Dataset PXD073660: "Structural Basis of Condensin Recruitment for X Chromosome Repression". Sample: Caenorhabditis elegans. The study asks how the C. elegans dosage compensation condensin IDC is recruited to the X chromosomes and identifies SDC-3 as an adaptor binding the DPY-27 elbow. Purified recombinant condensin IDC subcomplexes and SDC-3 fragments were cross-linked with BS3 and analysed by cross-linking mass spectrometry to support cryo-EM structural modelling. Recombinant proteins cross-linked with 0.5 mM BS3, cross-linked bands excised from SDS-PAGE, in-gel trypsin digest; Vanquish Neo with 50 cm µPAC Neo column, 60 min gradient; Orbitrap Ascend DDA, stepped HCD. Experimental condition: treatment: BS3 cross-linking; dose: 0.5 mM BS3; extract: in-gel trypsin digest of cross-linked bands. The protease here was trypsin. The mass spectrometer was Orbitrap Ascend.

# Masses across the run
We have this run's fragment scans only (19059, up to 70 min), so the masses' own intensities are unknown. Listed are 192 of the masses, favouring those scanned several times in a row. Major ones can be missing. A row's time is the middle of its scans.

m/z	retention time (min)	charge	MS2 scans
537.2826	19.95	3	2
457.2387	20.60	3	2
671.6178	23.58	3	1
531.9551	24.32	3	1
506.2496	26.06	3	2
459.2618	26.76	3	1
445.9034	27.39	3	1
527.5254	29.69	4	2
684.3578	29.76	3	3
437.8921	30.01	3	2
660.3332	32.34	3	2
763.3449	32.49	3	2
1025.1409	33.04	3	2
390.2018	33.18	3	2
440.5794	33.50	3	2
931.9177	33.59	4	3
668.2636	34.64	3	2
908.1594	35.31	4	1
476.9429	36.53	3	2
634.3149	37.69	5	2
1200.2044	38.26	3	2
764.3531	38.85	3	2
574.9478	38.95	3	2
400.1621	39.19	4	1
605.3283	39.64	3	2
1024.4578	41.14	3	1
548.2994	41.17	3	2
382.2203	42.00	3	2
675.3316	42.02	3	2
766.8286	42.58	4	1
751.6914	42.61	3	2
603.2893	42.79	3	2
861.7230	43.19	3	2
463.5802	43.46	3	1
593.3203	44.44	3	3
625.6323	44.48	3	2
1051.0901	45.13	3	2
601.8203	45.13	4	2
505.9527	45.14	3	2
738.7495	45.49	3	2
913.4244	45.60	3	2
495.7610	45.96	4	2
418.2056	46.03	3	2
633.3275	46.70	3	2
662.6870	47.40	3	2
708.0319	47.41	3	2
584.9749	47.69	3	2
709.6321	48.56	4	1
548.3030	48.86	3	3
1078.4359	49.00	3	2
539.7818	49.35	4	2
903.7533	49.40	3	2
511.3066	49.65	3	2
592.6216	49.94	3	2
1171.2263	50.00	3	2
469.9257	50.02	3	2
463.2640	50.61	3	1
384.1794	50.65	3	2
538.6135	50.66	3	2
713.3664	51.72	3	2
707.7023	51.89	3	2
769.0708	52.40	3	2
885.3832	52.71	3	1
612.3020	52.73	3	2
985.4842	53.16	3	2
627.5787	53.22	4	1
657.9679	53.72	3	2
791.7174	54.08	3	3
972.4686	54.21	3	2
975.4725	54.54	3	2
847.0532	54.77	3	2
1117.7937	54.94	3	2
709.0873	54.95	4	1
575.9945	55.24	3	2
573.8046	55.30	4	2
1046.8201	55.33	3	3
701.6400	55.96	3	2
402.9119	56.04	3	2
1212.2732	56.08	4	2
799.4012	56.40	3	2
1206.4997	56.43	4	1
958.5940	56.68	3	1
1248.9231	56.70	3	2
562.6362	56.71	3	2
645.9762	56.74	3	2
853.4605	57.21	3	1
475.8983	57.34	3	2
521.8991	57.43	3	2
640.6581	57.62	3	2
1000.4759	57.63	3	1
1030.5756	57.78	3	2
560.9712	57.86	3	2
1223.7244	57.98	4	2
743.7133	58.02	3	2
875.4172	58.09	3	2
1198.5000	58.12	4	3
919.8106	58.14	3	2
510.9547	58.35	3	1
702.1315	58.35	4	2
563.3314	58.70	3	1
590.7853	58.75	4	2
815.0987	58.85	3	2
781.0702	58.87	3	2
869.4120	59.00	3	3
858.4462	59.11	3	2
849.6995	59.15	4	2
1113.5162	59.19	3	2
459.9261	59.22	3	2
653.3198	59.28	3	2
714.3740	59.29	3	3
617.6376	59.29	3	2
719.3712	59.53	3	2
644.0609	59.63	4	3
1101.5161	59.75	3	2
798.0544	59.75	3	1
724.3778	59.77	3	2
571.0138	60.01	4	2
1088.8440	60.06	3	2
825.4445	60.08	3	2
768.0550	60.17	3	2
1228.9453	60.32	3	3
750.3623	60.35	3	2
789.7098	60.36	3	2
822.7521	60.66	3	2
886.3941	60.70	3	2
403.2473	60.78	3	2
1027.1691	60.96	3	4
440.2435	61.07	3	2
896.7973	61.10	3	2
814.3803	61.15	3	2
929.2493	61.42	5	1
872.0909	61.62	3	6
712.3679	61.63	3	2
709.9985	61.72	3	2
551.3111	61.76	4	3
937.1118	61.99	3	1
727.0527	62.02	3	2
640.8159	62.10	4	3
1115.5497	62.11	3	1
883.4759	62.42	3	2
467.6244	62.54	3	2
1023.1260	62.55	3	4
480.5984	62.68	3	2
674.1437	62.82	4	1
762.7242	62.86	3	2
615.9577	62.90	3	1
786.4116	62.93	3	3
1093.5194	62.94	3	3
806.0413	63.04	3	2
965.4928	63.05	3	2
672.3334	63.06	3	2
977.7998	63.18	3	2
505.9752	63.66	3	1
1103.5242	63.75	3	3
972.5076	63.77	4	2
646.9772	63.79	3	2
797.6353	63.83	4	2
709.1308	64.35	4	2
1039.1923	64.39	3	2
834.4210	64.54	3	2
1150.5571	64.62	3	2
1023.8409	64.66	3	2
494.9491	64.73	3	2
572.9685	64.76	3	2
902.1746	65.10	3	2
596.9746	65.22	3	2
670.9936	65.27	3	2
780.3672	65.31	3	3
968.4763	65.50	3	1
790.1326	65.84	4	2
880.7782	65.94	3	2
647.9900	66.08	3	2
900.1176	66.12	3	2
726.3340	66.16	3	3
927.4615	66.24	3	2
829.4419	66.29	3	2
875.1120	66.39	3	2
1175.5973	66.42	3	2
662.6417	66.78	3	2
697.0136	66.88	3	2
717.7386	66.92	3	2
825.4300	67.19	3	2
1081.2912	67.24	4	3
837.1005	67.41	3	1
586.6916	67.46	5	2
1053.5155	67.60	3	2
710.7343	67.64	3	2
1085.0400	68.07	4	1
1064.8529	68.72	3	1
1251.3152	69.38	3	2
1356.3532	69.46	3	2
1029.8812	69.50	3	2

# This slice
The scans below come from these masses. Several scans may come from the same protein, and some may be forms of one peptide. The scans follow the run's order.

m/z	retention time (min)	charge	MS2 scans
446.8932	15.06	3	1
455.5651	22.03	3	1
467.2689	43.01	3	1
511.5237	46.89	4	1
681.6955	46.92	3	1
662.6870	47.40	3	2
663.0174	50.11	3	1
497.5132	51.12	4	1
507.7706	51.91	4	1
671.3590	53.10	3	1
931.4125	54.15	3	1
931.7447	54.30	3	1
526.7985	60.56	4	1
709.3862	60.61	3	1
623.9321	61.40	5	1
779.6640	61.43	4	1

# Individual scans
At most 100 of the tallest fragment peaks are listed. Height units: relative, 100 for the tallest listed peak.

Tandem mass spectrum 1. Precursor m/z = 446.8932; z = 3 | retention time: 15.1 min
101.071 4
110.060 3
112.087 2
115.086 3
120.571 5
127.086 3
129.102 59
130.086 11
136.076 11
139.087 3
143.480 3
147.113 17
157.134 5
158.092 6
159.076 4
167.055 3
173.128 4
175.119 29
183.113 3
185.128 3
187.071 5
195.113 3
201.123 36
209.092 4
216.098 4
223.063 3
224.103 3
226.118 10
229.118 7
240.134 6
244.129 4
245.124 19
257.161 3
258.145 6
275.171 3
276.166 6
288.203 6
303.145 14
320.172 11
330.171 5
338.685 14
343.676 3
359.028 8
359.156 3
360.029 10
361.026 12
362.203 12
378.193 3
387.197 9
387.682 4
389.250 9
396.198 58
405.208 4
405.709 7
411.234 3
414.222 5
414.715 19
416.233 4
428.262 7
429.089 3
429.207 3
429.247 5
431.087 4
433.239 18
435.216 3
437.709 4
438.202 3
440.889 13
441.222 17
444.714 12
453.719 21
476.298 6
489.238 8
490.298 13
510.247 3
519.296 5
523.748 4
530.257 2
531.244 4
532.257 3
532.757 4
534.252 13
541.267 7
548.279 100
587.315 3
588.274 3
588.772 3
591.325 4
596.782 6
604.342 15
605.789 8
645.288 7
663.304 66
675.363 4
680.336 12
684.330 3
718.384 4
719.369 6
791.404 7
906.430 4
Rank 1: YRIDDKDASQK
Conf.: confident
Peak assignments: 101.071 imm(Q) | 112.087 imm(R-17) | 129.102 y1-18 | 130.086 y1-17 | 136.076 imm(Y) | 147.113 y1 | 159.076 internal AS | 187.071 internal DA | 201.123 internal ID-28 | 216.098 internal SQ | 229.118 internal ID | 244.129 internal DK | 257.161 y2-18 | 258.145 y2-17 | 275.171 y2 | 303.145 b2-17 | 320.172 b2 | 330.171 y6-17(2+) | 338.685 y6(2+) | 359.156 internal DDK | 362.203 y3 | 387.197 b6-18(2+) | 387.682 y7-17(2+) | 416.233 b3-17 | 433.239 y4 | 440.889 precursor-18(3+) | 441.222 precursor-18(3+) iso1 | 444.714 b7-18(2+) | 453.719 b7(2+) | 489.238 b8(2+) | 523.748 b9-18(2+) | 530.257 y5-18 | 531.244 y5-17 | 532.757 b9(2+) | 548.279 b4 | 588.274 b10-17(2+) | 588.772 b10-17(2+) iso1 | 596.782 b10(2+) | 663.304 b5 | 791.404 b6 | 906.430 b7

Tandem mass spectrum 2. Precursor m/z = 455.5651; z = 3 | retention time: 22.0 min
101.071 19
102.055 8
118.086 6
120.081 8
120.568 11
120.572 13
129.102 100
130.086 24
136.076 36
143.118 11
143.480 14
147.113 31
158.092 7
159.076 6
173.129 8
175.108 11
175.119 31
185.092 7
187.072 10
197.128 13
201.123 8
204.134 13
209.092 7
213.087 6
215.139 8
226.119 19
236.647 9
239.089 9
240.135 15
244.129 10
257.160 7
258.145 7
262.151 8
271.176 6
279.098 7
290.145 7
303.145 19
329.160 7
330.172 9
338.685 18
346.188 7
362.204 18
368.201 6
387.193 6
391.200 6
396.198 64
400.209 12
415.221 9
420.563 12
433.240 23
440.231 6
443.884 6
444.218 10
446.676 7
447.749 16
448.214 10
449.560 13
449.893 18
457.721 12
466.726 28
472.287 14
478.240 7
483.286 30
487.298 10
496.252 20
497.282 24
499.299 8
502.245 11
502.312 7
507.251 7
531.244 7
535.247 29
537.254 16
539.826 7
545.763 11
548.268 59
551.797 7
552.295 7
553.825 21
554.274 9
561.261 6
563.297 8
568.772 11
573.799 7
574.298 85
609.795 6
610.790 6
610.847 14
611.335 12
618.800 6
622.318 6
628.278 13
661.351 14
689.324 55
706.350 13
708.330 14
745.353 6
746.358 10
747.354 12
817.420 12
Relative to scan 1, this peptide measures about 26.02 Da heavier. The peaks in common include scan 1's y1, y3, y4 and y6(2+). Shifted by that mass, divided by the ion's charge: scan 1's b2 to 346.188, b4 to 574.298, b5 to 689.324, b6 to 817.420, b7(2+) to 466.726.
Rank 1: (+26)-YRIDDKDASQK
Conf.: fairly confident
Peak assignments: 101.071 imm(Q) | 129.102 y1-18 | 130.086 y1-17 | 136.076 imm(Y) | 147.113 y1 | 257.160 y2-18 | 258.145 y2-17 | 329.160 b2-17 | 330.172 y6-17(2+) | 338.685 y6(2+) | 346.188 b2 | 362.204 y3 | 387.193 y7-18(2+) | 396.198 y7(2+) | 400.209 b6-18(2+) | 433.240 y4 | 449.560 precursor-18(3+) | 449.893 precursor-17(3+) | 457.721 b7-18(2+) | 466.726 b7(2+) | 502.245 b8(2+) | 531.244 y5-17 | 537.254 b9-17(2+) | 545.763 b9(2+) | 548.268 y5 | 574.298 b4 | 609.795 b10(2+) | 689.324 b5 | 817.420 b6

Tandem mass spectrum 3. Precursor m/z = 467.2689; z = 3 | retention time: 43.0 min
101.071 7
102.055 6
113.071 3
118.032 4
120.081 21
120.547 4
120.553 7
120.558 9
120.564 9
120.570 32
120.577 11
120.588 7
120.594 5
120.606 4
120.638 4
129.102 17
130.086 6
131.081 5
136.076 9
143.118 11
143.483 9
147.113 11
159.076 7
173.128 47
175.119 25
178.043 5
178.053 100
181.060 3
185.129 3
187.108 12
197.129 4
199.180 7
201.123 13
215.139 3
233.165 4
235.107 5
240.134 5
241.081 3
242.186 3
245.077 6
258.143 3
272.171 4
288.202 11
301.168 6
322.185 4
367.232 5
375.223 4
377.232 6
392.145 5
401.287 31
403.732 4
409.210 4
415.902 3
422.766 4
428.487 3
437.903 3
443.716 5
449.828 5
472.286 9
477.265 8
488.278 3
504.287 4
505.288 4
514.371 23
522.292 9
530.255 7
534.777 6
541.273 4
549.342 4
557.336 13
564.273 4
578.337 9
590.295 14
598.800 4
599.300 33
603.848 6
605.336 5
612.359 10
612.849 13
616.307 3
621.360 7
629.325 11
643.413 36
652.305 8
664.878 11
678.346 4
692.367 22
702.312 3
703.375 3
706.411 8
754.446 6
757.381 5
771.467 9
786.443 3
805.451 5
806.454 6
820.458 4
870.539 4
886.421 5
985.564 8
Rank 1: ASQKDVQELLLR
Conf.: confident
Peak assignments: 101.071 imm(Q) | 102.055 imm(E) | 131.081 a2 | 159.076 b2 | 175.119 y1 | 288.202 y2 | 377.232 y6-18(2+) | 401.287 y3 | 443.716 b8(2+) | 514.371 y4 | 530.255 b5 | 557.336 y9(2+) | 612.359 y10-18(2+) | 612.849 y10-17(2+) | 621.360 y10(2+) | 629.325 b6 | 643.413 y5 | 664.878 y11(2+) | 754.446 y6-17 | 757.381 b7 | 771.467 y6 | 870.539 y7 | 886.421 b8 | 985.564 y8

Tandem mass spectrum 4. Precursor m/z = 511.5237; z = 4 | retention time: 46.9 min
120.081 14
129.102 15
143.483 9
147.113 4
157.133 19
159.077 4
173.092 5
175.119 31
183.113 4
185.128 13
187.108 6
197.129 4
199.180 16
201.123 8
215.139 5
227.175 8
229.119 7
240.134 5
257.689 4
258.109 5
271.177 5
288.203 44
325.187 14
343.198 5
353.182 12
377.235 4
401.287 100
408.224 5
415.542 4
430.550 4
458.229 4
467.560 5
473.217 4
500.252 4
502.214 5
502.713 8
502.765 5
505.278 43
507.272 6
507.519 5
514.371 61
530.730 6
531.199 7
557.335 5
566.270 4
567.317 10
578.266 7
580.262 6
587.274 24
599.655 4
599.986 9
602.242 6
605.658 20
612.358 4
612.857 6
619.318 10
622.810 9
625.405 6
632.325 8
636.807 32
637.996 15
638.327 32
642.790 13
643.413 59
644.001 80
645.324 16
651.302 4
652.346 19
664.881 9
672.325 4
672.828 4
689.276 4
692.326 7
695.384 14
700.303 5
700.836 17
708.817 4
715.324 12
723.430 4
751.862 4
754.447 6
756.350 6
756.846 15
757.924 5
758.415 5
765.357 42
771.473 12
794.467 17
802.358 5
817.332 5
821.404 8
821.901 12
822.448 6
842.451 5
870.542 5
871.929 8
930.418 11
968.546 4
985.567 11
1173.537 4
Rank 1: IDDK(cam)DASQKDVQELLLR
Conf.: tentative
Competing matches: IDD(cam)KDASQKDVQELLLR (doubtful); (cam)-IDDKDASQKDVQELLLR (doubtful); IDDKD(cam)ASQKDVQELLLR (doubtful)
Same sequence; the site is what is uncertain.
Peak assignments, assuming the first: 159.077 internal AS | 175.119 y1 | 199.180 internal LL-28 | 201.123 a2 | 227.175 internal LL | 229.119 b2 | 257.689 y4(2+) | 258.109 internal QE | 271.177 y2-17 | 288.203 y2 | 343.198 internal KDV | 377.235 y6-18(2+) | 401.287 y3 | 467.560 b12(3+) | 507.272 precursor-17(4+) | 507.519 precursor-17(4+) iso1 | 514.371 y4 | 557.335 y9(2+) | 567.317 y14(3+) | 578.266 b10-18(2+) | 587.274 b10(2+) | 605.658 y15(3+) | 612.358 y10-18(2+) | 612.857 y10-17(2+) | 625.405 y5-18 | 636.807 b11(2+) | 643.413 y5 | 644.001 y16(3+) | 664.881 y11(2+) | 692.326 b12-17(2+) | 700.836 b12(2+) | 715.324 b6 | 754.447 y6-17 | 756.350 b13-18(2+) | 756.846 b13-17(2+) | 765.357 b13(2+) | 771.473 y6 | 802.358 b7 | 821.901 b14(2+) | 870.542 y7 | 930.418 b8 | 968.546 y8-17 | 985.567 y8 | 1173.537 b10

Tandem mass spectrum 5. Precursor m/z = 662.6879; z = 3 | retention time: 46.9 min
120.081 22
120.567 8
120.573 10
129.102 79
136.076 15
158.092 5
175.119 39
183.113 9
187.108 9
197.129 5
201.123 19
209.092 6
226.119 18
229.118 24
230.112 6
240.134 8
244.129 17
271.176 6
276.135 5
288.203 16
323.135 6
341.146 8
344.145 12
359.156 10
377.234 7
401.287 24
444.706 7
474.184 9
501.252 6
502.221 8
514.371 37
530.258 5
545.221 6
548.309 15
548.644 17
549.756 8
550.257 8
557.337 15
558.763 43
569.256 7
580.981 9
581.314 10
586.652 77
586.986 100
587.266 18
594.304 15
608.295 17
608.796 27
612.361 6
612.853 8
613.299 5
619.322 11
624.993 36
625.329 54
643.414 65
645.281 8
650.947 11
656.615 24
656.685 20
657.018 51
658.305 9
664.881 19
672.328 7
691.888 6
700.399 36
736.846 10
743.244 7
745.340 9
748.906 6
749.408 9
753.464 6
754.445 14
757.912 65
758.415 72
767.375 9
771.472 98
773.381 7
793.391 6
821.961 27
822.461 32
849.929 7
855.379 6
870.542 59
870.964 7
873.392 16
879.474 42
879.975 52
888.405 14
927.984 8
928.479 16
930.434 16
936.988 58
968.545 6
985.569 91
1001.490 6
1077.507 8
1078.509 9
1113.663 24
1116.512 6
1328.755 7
Against scan 3, the neutral mass is about 586.26 Da heavier. Shared peaks include that scan's y3, y4, y5, y6, y7, y8, y9(2+) and y11(2+). Shifted by that mass, divided by the ion's charge: scan 3's b2 to 745.340 (b7 here), b5 to 1116.512 (b10 here), b8(2+) to 736.846 (b13(2+) here).
Rank 1: IDDKDASQKDVQELLLR
Conf.: confident
Peak assignments: 158.092 y1-17 | 175.119 y1 | 201.123 a2 | 229.118 b2 | 244.129 internal DK | 271.176 y2-17 | 288.203 y2 | 344.145 b3 | 359.156 internal DDK | 377.234 y6-18(2+) | 401.287 y3 | 474.184 internal DDKD | 501.252 b9(2+) | 514.371 y4 | 548.309 y14(3+) | 548.644 y14(3+) iso1 | 549.756 b10-18(2+) | 550.257 b10-18(2+) iso1 | 557.337 y9(2+) | 558.763 b10(2+) | 569.256 b5-18 | 586.652 y15(3+) | 586.986 y15(3+) iso1 | 587.266 b5 | 608.295 b11(2+) | 612.361 y10-18(2+) | 612.853 y10-17(2+) | 624.993 y16(3+) | 625.329 y16(3+) iso1 | 643.414 y5 | 656.685 precursor-18(3+) | 657.018 precursor-17(3+) | 658.305 b6 | 664.881 y11(2+) | 672.328 b12(2+) | 691.888 y12-17(2+) | 700.399 y12(2+) | 736.846 b13(2+) | 745.340 b7 | 748.906 y13-18(2+) | 749.408 y13-18(2+) iso1 | 753.464 y6-18 | 754.445 y6-17 | 757.912 y13(2+) | 758.415 y13(2+) iso1 | 771.472 y6 | 793.391 b14(2+) | 821.961 y14(2+) | 822.461 y14(2+) iso1 | 849.929 b15(2+) | 855.379 b8-18 | 870.542 y7 | 870.964 y15-17(2+) | 873.392 b8 | 879.474 y15(2+) | 879.975 y15(2+) iso1 | 927.984 y16-18(2+) | 928.479 y16-17(2+) | 936.988 y16(2+) | 968.545 y8-17 | 985.569 y8 | 1001.490 b9 | 1113.663 y9 | 1116.512 b10 | 1328.755 y11

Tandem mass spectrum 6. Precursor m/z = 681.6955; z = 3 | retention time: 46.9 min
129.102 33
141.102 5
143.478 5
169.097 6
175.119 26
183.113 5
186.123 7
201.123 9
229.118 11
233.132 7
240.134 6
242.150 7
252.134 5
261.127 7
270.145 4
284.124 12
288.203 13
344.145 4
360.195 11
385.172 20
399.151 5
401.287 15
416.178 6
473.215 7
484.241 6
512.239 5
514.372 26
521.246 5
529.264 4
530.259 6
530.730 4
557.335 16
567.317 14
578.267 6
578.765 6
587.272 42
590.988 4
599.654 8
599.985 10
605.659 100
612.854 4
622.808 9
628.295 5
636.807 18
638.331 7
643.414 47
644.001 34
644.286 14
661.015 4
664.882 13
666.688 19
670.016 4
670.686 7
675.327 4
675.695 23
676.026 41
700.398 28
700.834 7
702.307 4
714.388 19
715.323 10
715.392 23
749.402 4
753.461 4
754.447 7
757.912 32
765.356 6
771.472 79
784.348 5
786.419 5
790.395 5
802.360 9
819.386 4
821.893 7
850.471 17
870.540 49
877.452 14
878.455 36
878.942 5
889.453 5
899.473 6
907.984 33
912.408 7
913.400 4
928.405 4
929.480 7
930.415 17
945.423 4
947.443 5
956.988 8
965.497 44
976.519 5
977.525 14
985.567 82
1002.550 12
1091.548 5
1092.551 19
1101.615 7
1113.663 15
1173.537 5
Against scan 5, the neutral mass is about 57.02 Da heavier. Shared peaks include scan 5's y6, y7, y8, y9, y9(2+), y11(2+), y12(2+) and y13(2+). Moved by the same mass: that scan's b5 to 644.286, b6 to 715.323, b7 to 802.360, b8 to 930.415, b10 to 1173.537.
Rank 1: IDDK(cam)DASQKDVQELLLR
Conf.: fairly confident
Competing matches: IDDKD(cam)ASQKDVQELLLR (doubtful)
Same sequence; the site is what is uncertain.
Peak assignments, assuming the first: 175.119 y1 | 201.123 a2 | 229.118 b2 | 288.203 y2 | 344.145 b3 | 401.287 y3 | 416.178 internal DDK(cam) | 512.239 b4-17 | 514.372 y4 | 521.246 b9-17(2+) | 529.264 b4 | 557.335 y9(2+) | 567.317 y14(3+) | 578.267 b10-18(2+) | 578.765 b10-18(2+) iso1 | 587.272 b10(2+) | 605.659 y15(3+) | 612.854 y10-17(2+) | 628.295 b11-17(2+) | 636.807 b11(2+) | 643.414 y5 | 644.001 y16(3+) | 644.286 b5 | 664.882 y11(2+) | 675.695 precursor-18(3+) | 676.026 precursor-17(3+) | 700.398 y12(2+) | 700.834 b12(2+) | 715.323 b6 | 749.402 y13-17(2+) | 753.461 y6-18 | 754.447 y6-17 | 757.912 y13(2+) | 765.356 b13(2+) | 771.472 y6 | 784.348 b7-18 | 802.360 b7 | 821.893 b14(2+) | 850.471 y14(2+) | 870.540 y7 | 899.473 y15-17(2+) | 907.984 y15(2+) | 912.408 b8-18 | 930.415 b8 | 956.988 y16-17(2+) | 965.497 y16(2+) | 985.567 y8 | 1113.663 y9 | 1173.537 b10

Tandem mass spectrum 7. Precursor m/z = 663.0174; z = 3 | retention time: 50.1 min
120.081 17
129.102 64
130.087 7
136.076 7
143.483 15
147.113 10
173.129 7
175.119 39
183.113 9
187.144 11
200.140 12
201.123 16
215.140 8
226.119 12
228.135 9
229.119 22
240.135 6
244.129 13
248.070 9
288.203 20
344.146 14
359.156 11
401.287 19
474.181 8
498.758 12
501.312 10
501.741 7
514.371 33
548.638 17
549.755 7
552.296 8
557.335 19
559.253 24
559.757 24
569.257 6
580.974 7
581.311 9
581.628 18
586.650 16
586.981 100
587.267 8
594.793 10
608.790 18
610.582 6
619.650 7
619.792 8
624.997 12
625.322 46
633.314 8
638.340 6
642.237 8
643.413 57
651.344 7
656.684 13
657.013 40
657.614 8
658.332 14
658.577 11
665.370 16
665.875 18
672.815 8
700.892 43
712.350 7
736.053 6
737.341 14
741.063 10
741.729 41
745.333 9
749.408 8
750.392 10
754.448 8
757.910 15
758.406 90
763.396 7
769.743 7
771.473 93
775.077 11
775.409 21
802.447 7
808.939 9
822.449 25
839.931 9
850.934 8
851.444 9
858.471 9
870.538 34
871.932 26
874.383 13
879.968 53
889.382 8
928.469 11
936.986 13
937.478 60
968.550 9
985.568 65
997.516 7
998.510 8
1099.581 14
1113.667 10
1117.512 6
Compared with scan 5, this peptide measures about 0.99 Da heavier. The peaks in common include scan 5's y3, y4, y5, y6, y7, y8, y9 and y9(2+). Moved by the same mass, divided by the ion's charge: scan 5's b8 to 874.383, b9(2+) to 501.741, b10 to 1117.512, b10(2+) to 559.253, b11(2+) to 608.790.
Rank 1: IDDKDASQ(deam)KDVQELLLR
Conf.: confident
Peak assignments: 175.119 y1 | 200.140 internal VQ-28 | 201.123 a2 | 228.135 internal VQ | 229.119 b2 | 244.129 internal DK | 288.203 y2 | 344.146 b3 | 359.156 internal DDK | 401.287 y3 | 474.181 internal DDKD | 501.741 b9(2+) | 514.371 y4 | 548.638 y14(3+) | 557.335 y9(2+) | 559.253 b10(2+) | 559.757 b10(2+) iso1 | 569.257 b5-18 | 586.981 y15(3+) | 587.267 b5 | 608.790 b11(2+) | 625.322 y16(3+) | 643.413 y5 | 657.013 precursor-18(3+) | 665.370 y11(2+) | 665.875 y11(2+) iso1 | 672.815 b12(2+) | 700.892 y12(2+) | 737.341 b13(2+) | 745.333 b7 | 754.448 y6-17 | 758.406 y13(2+) | 771.473 y6 | 822.449 y14(2+) | 870.538 y7 | 874.383 b8 | 879.968 y15(2+) | 928.469 y16-18(2+) | 937.478 y16(2+) | 968.550 y8-17 | 985.568 y8 | 1113.667 y9 | 1117.512 b10

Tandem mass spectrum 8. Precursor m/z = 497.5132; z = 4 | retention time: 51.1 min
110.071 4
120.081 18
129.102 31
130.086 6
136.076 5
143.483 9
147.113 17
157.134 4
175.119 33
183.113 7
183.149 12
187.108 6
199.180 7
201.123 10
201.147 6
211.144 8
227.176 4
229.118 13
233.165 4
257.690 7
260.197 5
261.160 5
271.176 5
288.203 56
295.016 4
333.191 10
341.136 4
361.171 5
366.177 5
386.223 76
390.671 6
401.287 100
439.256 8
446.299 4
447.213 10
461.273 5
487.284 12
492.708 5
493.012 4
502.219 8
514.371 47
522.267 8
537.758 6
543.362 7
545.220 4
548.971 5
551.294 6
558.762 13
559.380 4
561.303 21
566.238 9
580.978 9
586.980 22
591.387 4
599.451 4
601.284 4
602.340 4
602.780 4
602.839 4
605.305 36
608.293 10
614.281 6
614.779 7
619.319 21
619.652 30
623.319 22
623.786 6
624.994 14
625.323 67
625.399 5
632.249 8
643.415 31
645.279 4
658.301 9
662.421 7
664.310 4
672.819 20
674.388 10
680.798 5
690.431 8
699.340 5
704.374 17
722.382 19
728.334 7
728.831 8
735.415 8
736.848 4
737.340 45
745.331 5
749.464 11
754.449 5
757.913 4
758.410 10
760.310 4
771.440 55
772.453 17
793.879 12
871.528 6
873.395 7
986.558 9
Same neutral mass as scan 7, in a different charge state. A modification may sit on another residue here, which would move the fragments between the two sites. Recurring here: scan 7's y1, y2, y3, y4, y5, y13(2+), y15(3+) and y16(3+).
Rank 1: IDDKDASQKDVQ(deam)ELLLR
Conf.: confident
Peak assignments: 175.119 y1 | 199.180 internal LL-28 | 201.123 a2 | 201.147 y3(2+) | 227.176 internal LL | 229.118 b2 | 257.690 y4(2+) | 271.176 y2-17 | 288.203 y2 | 401.287 y3 | 493.012 precursor-18(4+) | 514.371 y4 | 558.762 b10(2+) | 586.980 y15(3+) | 608.293 b11(2+) | 625.323 y16(3+) | 625.399 y5-18 | 643.415 y5 | 658.301 b6 | 664.310 b12-17(2+) | 672.819 b12(2+) | 728.334 b13-18(2+) | 728.831 b13-17(2+) | 737.340 b13(2+) | 745.331 b7 | 754.449 y6-18 | 758.410 y13(2+) | 772.453 y6 | 793.879 b14(2+) | 871.528 y7 | 873.395 b8 | 986.558 y8

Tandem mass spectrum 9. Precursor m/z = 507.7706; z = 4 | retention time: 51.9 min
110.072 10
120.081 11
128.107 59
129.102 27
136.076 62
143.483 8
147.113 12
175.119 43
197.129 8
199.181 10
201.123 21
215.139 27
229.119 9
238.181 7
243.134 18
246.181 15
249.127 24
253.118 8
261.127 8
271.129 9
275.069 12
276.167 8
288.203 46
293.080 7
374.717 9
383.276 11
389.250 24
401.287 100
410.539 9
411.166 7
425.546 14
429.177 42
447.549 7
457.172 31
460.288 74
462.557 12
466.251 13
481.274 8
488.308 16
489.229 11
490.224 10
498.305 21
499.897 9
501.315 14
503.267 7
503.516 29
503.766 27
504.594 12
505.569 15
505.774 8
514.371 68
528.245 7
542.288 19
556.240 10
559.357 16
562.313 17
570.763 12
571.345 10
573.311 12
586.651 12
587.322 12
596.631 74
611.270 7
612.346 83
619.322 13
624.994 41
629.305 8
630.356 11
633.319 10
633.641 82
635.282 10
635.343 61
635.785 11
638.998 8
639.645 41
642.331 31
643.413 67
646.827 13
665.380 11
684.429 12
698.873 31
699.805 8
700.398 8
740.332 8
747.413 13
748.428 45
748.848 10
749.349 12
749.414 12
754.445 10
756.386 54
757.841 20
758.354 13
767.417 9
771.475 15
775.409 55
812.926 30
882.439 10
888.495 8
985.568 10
Compared with scan 6, this peptide measures about 15.01 Da lighter. The peaks in common include scan 6's y1, y2, y3, y4, y5, y6, y8 and y12(2+). Shifted by that mass, divided by the ion's charge: that scan's b11(2+) to 629.305.
Rank 1: (ac)-IDDKDASQKDVQELLLR
Conf.: leaning
Peak assignments: 128.107 a1 | 175.119 y1 | 243.134 a2 | 253.118 b2-18 | 271.129 b2 | 288.203 y2 | 383.276 y3-18 | 401.287 y3 | 462.557 b12(3+) | 503.267 precursor-18(4+) | 503.516 precursor-17(4+) | 503.766 precursor-17(4+) iso1 | 505.569 b13(3+) | 514.371 y4 | 570.763 b10-18(2+) | 586.651 y15(3+) | 611.270 b5-18 | 624.994 y16(3+) | 629.305 b11(2+) | 643.413 y5 | 700.398 y12(2+) | 748.848 b13-18(2+) | 749.349 b13-18(2+) iso1 | 754.445 y6-17 | 771.475 y6 | 985.568 y8

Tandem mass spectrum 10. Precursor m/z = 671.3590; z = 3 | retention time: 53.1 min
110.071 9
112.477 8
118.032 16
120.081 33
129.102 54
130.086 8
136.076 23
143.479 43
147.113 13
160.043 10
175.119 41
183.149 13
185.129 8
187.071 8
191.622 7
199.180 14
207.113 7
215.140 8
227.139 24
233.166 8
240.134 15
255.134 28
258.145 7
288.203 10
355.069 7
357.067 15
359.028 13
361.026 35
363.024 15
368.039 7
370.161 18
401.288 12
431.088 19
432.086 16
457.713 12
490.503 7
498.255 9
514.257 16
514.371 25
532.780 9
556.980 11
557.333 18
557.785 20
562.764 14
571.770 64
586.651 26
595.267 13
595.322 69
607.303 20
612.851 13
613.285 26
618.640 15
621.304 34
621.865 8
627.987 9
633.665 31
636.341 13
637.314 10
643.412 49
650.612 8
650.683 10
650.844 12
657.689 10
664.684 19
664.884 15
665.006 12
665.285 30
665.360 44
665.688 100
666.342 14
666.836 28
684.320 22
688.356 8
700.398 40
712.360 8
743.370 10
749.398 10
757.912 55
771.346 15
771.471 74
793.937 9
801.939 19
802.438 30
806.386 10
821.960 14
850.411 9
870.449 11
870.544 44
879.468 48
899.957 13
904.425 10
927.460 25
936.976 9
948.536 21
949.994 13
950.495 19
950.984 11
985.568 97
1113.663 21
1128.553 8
Against scan 5, this peptide measures about 26.01 Da heavier. The peaks in common include that scan's y9, y9(2+), y11(2+), y12(2+), y13(2+), y14(2+), y15(2+) and y15(3+). Shifted by that mass: scan 5's b2 to 255.134, b3 to 370.161, b5 to 613.285, b6 to 684.320, b7 to 771.346.
Rank 1: (+26)-IDDKDASQKDVQELLLR
Conf.: leaning
Peak assignments: 175.119 y1 | 187.071 internal DA | 227.139 a2 | 255.134 b2 | 288.203 y2 | 370.161 b3 | 401.288 y3 | 498.255 b4 | 514.257 b9(2+) | 514.371 y4 | 557.333 y9(2+) | 562.764 b10-18(2+) | 571.770 b10(2+) | 586.651 y15(3+) | 595.267 b5-18 | 612.851 y10-17(2+) | 613.285 b5 | 621.304 b11(2+) | 643.412 y5 | 664.884 y11(2+) | 665.360 precursor-18(3+) | 665.688 precursor-17(3+) | 684.320 b6 | 700.398 y12(2+) | 749.398 y13-17(2+) | 757.912 y13(2+) | 771.346 b7 | 771.471 y6 | 821.960 y14(2+) | 870.544 y7 | 879.468 y15(2+) | 985.568 y8 | 1113.663 y9

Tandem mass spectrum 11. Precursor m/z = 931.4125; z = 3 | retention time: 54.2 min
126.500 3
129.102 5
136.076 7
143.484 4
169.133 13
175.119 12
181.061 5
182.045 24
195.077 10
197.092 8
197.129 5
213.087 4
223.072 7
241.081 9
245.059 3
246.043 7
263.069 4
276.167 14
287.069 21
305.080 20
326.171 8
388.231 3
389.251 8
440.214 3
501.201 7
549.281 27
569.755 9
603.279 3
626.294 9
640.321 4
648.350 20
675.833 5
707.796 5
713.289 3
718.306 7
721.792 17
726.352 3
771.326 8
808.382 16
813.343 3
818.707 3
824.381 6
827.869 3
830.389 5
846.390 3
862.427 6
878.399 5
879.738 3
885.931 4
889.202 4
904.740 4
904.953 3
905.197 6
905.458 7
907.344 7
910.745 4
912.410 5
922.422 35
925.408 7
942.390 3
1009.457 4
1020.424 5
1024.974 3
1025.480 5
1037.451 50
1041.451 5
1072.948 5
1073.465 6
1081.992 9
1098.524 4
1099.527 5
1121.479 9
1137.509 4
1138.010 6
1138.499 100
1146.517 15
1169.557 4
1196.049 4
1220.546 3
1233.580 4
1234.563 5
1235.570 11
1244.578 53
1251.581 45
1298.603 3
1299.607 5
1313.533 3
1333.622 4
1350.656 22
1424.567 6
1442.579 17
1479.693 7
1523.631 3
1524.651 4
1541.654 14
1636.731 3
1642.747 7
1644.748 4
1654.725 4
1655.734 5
Rank 1: (ac)-DM(ox)PVENYDKYEVLTDNC(cam)VC(cam)ITR
Conf.: doubtful
Peak assignments: 136.076 imm(Y) | 169.133 internal PV-28 | 175.119 y1 | 197.129 internal PV | 241.081 b2-64 | 276.167 y2 | 287.069 b2-18 | 305.080 b2 | 326.171 internal PVE | 389.251 y3 | 440.214 internal PVEN | 501.201 b4 | 549.281 y4 | 569.755 y9(2+) | 603.279 internal PVENY | 626.294 y10(2+) | 648.350 y5 | 675.833 y11(2+) | 718.306 internal PVENYD | 721.792 b11(2+) | 771.326 b12(2+) | 808.382 y6 | 827.869 b13(2+) | 878.399 b14(2+) | 885.931 y14(2+) | 907.344 b7 | 922.422 y7 | 925.408 precursor-18(3+) | 1020.424 y8-17 | 1024.974 y16(2+) | 1025.480 y16(2+) iso1 | 1037.451 y8 | 1072.948 b17(2+) | 1081.992 y17(2+) | 1121.479 y9-17 | 1137.509 y18-18(2+) | 1138.010 y18-17(2+) | 1138.499 y9 | 1146.517 y18(2+) | 1196.049 y19(2+) | 1233.580 y10-18 | 1234.563 y10-17 | 1235.570 y20-18(2+) | 1244.578 y20(2+) | 1251.581 y10 | 1313.533 b10 | 1333.622 y11-17 | 1350.656 y11 | 1424.567 b11-18 | 1442.579 b11 | 1479.693 y12 | 1523.631 b12-18 | 1541.654 b12 | 1636.731 b13-18 | 1642.747 y13 | 1654.725 b13 | 1655.734 b13 iso1

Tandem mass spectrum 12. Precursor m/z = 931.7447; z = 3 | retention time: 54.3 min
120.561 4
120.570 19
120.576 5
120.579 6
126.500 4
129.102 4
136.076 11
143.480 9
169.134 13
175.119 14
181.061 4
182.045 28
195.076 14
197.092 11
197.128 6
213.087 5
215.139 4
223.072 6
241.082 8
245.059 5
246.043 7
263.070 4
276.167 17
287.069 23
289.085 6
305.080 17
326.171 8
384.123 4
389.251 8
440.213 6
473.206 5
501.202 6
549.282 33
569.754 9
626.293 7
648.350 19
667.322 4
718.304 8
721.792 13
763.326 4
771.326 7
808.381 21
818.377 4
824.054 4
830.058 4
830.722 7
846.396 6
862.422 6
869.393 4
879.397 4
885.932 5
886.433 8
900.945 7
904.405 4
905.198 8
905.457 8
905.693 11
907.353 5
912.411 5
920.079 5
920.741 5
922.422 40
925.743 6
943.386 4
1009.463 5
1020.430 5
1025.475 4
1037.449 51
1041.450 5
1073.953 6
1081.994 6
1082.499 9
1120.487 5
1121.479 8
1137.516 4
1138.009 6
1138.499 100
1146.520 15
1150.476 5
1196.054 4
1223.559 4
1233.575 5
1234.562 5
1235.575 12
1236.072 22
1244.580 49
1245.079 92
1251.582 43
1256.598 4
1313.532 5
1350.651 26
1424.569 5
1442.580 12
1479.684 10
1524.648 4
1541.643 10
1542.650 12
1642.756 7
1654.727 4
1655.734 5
Rank 1: unknown

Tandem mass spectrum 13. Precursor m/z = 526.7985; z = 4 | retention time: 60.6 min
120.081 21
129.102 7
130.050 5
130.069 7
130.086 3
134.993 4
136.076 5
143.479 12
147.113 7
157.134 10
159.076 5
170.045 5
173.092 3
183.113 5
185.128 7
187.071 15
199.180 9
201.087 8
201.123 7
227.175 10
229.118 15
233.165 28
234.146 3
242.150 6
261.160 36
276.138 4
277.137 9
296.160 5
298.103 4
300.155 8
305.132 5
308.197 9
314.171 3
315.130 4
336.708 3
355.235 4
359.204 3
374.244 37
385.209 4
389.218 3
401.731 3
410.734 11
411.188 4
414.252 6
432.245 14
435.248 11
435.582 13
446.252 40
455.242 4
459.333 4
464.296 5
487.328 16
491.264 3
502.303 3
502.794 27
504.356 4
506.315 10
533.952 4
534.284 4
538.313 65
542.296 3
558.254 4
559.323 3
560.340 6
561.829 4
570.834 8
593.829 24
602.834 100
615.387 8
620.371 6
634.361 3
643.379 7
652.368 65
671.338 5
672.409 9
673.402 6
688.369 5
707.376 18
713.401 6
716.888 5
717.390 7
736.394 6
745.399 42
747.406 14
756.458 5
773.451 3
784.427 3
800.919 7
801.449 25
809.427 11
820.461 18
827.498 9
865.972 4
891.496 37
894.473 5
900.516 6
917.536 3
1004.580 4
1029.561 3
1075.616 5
Rank 1: FLILQGEVEAIALM(ox)KPTSK
Conf.: confident
Peak assignments: 120.081 imm(F) | 129.102 y1-18 | 130.086 y1-17 | 147.113 y1 | 157.134 internal AI-28 | 159.076 internal GE-28 | 173.092 internal EA-28 | 185.128 internal AI | 187.071 internal GE | 199.180 internal LI-28 | 201.087 internal EA | 201.123 internal EV-28 | 227.175 internal LI | 229.118 internal EV | 233.165 a2 | 234.146 y2 | 242.150 internal LQ | 261.160 b2 | 276.138 internal M(ox)K | 296.160 internal EAI-18 | 300.155 internal VEA | 314.171 internal EAI | 315.130 internal QGE | 355.235 internal ILQ | 374.244 b3 | 385.209 internal EAIA | 389.218 internal LM(ox)K | 401.731 y7-18(2+) | 410.734 y7(2+) | 414.252 y8-64(2+) | 432.245 y4 | 435.248 y12(3+) | 435.582 y12(3+) iso1 | 446.252 y8(2+) | 459.333 a4 | 487.328 b4 | 502.794 y9(2+) | 506.315 y10-64(2+) | 538.313 y10(2+) | 560.340 y5 | 570.834 y11-64(2+) | 593.829 y11-18(2+) | 602.834 y11(2+) | 615.387 b5 | 620.371 y12-64(2+) | 643.379 y6-64 | 652.368 y12(2+) | 672.409 b6 | 707.376 y6 | 713.401 y14-64(2+) | 716.888 y13(2+) | 717.390 y13(2+) iso1 | 736.394 y14-18(2+) | 745.399 y14(2+) | 756.458 y7-64 | 773.451 a7 | 784.427 b7-17 | 800.919 y15-17(2+) | 801.449 b7 | 809.427 y15(2+) | 820.461 y7 | 827.498 y8-64 | 865.972 y16(2+) | 891.496 y8 | 900.516 b8 | 1004.580 y9 | 1029.561 b9 | 1075.616 y10

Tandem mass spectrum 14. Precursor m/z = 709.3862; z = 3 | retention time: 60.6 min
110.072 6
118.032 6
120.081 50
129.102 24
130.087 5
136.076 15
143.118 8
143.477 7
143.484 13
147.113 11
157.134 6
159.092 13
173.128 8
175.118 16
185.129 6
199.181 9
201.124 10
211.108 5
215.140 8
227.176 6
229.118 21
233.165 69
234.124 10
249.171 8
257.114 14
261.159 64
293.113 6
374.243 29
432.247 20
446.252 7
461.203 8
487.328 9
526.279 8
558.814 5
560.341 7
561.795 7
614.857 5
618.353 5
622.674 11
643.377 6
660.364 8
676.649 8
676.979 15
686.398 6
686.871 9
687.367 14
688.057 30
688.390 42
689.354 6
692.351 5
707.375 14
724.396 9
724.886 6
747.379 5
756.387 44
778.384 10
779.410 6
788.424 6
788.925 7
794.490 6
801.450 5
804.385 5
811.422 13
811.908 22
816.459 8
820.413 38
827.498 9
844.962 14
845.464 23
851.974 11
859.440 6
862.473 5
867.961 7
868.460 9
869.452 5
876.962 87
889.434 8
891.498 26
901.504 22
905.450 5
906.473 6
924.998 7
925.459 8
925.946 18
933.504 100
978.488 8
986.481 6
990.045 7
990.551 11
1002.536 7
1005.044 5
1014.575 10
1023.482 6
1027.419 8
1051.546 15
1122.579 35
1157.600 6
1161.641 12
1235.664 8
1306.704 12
Against scan 13, the neutral mass is about 21.97 Da heavier. Recurring here: scan 13's b4, b7, y1, y4, y5, y6, y8 and y8(2+). Shifted by that mass, divided by the ion's charge: that scan's b9 to 1051.546, y14(2+) to 756.387, y15(2+) to 820.413, y16(2+) to 876.962.
Rank 1: FLILQGEVEAIALM(ox)KPTSK and a sodium ion in place of a proton (+21.982 Da), position not fixed by the fragments
Conf.: fairly confident
Peak assignments: 120.081 imm(F) | 129.102 y1-18 | 130.087 y1-17 | 147.113 y1 | 157.134 internal AI-28 | 159.092 y3-18(2+) | 185.129 internal AI | 199.181 internal LI-28 | 201.124 internal EV-28 | 211.108 internal EV-18 | 227.176 internal LI | 229.118 internal EV | 233.165 a2 | 261.159 b2 | 374.243 b3 | 432.247 y4 | 446.252 y8(2+) | 487.328 b4 | 560.341 y5 | 622.674 y17(3+) | 643.377 y6-64 | 660.364 y18(3+) | 688.057 precursor-64(3+) | 688.390 precursor-64(3+) iso1 | 707.375 y6 | 724.396 y14-64(2+) | 747.379 y14-18(2+) | 756.387 y14(2+) | 788.424 y15-64(2+) | 788.925 y15-64(2+) iso1 | 801.450 b7 | 811.422 y15-18(2+) | 811.908 y15-17(2+) | 820.413 y15(2+) | 827.498 y8-64 | 844.962 y16-64(2+) | 845.464 y16-64(2+) iso1 | 867.961 y16-18(2+) | 868.460 y16-18(2+) iso1 | 876.962 y16(2+) | 891.498 y8 | 901.504 y17-64(2+) | 924.998 y17-17(2+) | 933.504 y17(2+) | 990.045 y18(2+) | 990.551 y18(2+) iso1 | 1051.546 b9 | 1122.579 b10 | 1235.664 b11 | 1306.704 b12

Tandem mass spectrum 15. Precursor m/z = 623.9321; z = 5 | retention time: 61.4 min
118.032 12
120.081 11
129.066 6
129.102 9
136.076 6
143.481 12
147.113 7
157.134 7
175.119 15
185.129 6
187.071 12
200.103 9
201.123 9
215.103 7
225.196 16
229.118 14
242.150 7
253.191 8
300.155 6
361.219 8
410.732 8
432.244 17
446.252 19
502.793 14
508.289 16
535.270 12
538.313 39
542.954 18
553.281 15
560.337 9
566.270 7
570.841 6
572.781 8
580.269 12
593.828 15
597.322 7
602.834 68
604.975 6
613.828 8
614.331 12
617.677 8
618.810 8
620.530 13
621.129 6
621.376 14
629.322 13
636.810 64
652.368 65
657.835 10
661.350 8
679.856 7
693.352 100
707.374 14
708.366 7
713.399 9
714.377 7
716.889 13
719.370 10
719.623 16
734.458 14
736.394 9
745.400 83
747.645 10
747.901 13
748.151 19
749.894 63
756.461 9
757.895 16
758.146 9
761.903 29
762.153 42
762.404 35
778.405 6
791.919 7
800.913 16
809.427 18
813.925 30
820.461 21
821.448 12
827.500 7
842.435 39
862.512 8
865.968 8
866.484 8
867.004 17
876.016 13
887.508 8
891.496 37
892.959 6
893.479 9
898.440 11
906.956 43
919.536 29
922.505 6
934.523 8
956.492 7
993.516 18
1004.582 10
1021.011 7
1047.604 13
Against scan 13, the neutral mass is about 1011.46 Da heavier. Recurring here: that scan's y9(2+), y10(2+), y11(2+), y12(2+), y13(2+), y14(2+), y15(2+) and y16(2+).
Rank 1: AGIDM(ox)THNRFLILQGEVEAIALM(ox)KPTSK
Conf.: confident
Peak assignments: 120.081 imm(F) | 129.066 b2 | 129.102 y1-18 | 147.113 y1 | 157.134 internal AI-28 | 185.129 internal AI | 187.071 internal GE | 201.123 internal ID-28 | 229.118 internal ID | 242.150 b3 | 300.155 internal VEA | 410.732 y7(2+) | 432.244 y4 | 446.252 y8(2+) | 502.793 y9(2+) | 538.313 y10(2+) | 542.954 b14(3+) | 560.337 y5 | 580.269 b10(2+) | 593.828 y11-18(2+) | 602.834 y11(2+) | 604.975 b16(3+) | 620.530 precursor-17(5+) | 636.810 b11(2+) | 652.368 y12(2+) | 693.352 b12(2+) | 707.374 y6 | 713.399 y14-64(2+) | 716.889 y13(2+) | 736.394 y14-18(2+) | 745.400 y14(2+) | 749.894 b13(2+) | 756.461 y7-64 | 800.913 y15-17(2+) | 809.427 y15(2+) | 813.925 b14(2+) | 820.461 y7 | 827.500 y8-64 | 842.435 b15(2+) | 865.968 y16(2+) | 891.496 y8 | 898.440 b16-17(2+) | 906.956 b16(2+) | 922.505 y17(2+) | 956.492 b17(2+) | 1004.582 y9 | 1021.011 b18(2+)

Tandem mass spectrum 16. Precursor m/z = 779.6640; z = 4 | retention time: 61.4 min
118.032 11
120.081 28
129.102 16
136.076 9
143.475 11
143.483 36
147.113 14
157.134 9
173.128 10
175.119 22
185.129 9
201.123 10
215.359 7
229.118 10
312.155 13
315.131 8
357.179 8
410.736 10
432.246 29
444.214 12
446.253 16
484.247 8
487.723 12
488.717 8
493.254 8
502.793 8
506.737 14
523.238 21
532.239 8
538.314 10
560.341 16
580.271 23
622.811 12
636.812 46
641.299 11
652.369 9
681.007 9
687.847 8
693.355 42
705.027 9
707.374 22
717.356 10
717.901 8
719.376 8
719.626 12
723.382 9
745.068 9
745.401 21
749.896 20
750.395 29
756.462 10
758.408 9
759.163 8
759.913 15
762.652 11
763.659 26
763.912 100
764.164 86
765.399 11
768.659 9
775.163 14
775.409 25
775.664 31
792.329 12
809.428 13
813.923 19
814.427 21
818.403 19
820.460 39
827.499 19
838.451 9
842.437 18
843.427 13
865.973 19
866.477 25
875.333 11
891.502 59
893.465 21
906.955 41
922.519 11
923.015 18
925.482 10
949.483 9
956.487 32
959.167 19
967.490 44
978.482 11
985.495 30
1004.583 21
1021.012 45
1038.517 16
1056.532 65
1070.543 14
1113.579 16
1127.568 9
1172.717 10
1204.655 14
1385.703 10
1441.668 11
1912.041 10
Same neutral mass as scan 15, in a different charge state and at about the same time. The peaks in common include that scan's y9, y9(2+), y10(2+), y12(2+), y14(2+), y15(2+), y16(2+) and y17(2+).
Rank 1: AGIDM(ox)THNRFLILQGEVEAIALM(ox)KPTSK
Conf.: confident
Peak assignments: 120.081 imm(F) | 129.102 y1-18 | 147.113 y1 | 157.134 internal AI-28 | 185.129 internal AI | 201.123 internal ID-28 | 229.118 internal ID | 315.131 internal QGE | 357.179 b4 | 410.736 y7(2+) | 432.246 y4 | 446.253 y8(2+) | 502.793 y9(2+) | 506.737 b9(2+) | 538.314 y10(2+) | 560.341 y5 | 580.271 b10(2+) | 636.812 b11(2+) | 652.369 y12(2+) | 681.007 b18(3+) | 693.355 b12(2+) | 707.374 y6 | 719.376 y25(4+) | 719.626 y25(4+) iso1 | 745.401 y14(2+) | 749.896 b13(2+) | 750.395 b13(2+) iso1 | 756.462 y7-64 | 763.659 precursor-64(4+) | 775.163 precursor-18(4+) | 775.409 precursor-17(4+) | 775.664 precursor-17(4+) iso1 | 809.428 y15(2+) | 813.923 b14(2+) | 814.427 b14(2+) iso1 | 820.460 y7 | 827.499 y8-64 | 842.437 b15(2+) | 865.973 y16(2+) | 866.477 y16(2+) iso1 | 891.502 y8 | 906.955 b16(2+) | 922.519 y17(2+) | 923.015 y17(2+) iso1 | 956.487 b17(2+) | 1004.583 y9 | 1021.012 b18(2+) | 1056.532 b19(2+) | 1204.655 y11 | 1385.703 b12

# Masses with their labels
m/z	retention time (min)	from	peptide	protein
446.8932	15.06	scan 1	YRIDDKDASQK	dpy-27
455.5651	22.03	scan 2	(+26)-YRIDDKDASQK	dpy-27
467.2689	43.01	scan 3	ASQKDVQELLLR	dpy-27
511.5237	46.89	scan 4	IDDK(cam)DASQKDVQELLLR (only a guess)	dpy-27, if the peptide is right
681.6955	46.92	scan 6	IDDK(cam)DASQKDVQELLLR (site uncertain)	dpy-27
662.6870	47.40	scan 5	IDDKDASQKDVQELLLR	dpy-27
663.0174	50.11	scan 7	IDDKDASQ(deam)KDVQELLLR	dpy-27
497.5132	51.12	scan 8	IDDKDASQKDVQ(deam)ELLLR	dpy-27
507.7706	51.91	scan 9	(ac)-IDDKDASQKDVQELLLR (uncertain)	dpy-27, if the peptide is right
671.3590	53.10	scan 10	(+26)-IDDKDASQKDVQELLLR (uncertain)	dpy-27, if the peptide is right
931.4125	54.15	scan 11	(ac)-DM(ox)PVENYDKYEVLTDNC(cam)VC(cam)ITR (only a guess)	dpy-27, if the peptide is right
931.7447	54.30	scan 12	unassigned	-
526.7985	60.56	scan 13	FLILQGEVEAIALM(ox)KPTSK	dpy-27
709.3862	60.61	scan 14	FLILQGEVEAIALM(ox)KPTSK + a sodium ion in place of a proton (+21.982 Da) (site open)	dpy-27
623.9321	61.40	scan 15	AGIDM(ox)THNRFLILQGEVEAIALM(ox)KPTSK	dpy-27
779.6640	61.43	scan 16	AGIDM(ox)THNRFLILQGEVEAIALM(ox)KPTSK	dpy-27

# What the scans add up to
- Scans 1, 2, 3, 5, 6, 7, 8, 13, 14, 15 and 16: 5 peptides of Chromosome condensation protein dpy-27 (dpy-27, P48996). These scans cover residues 206-252 of its 1469 residues. Scans 4, 9, 10 and 11 may belong here too.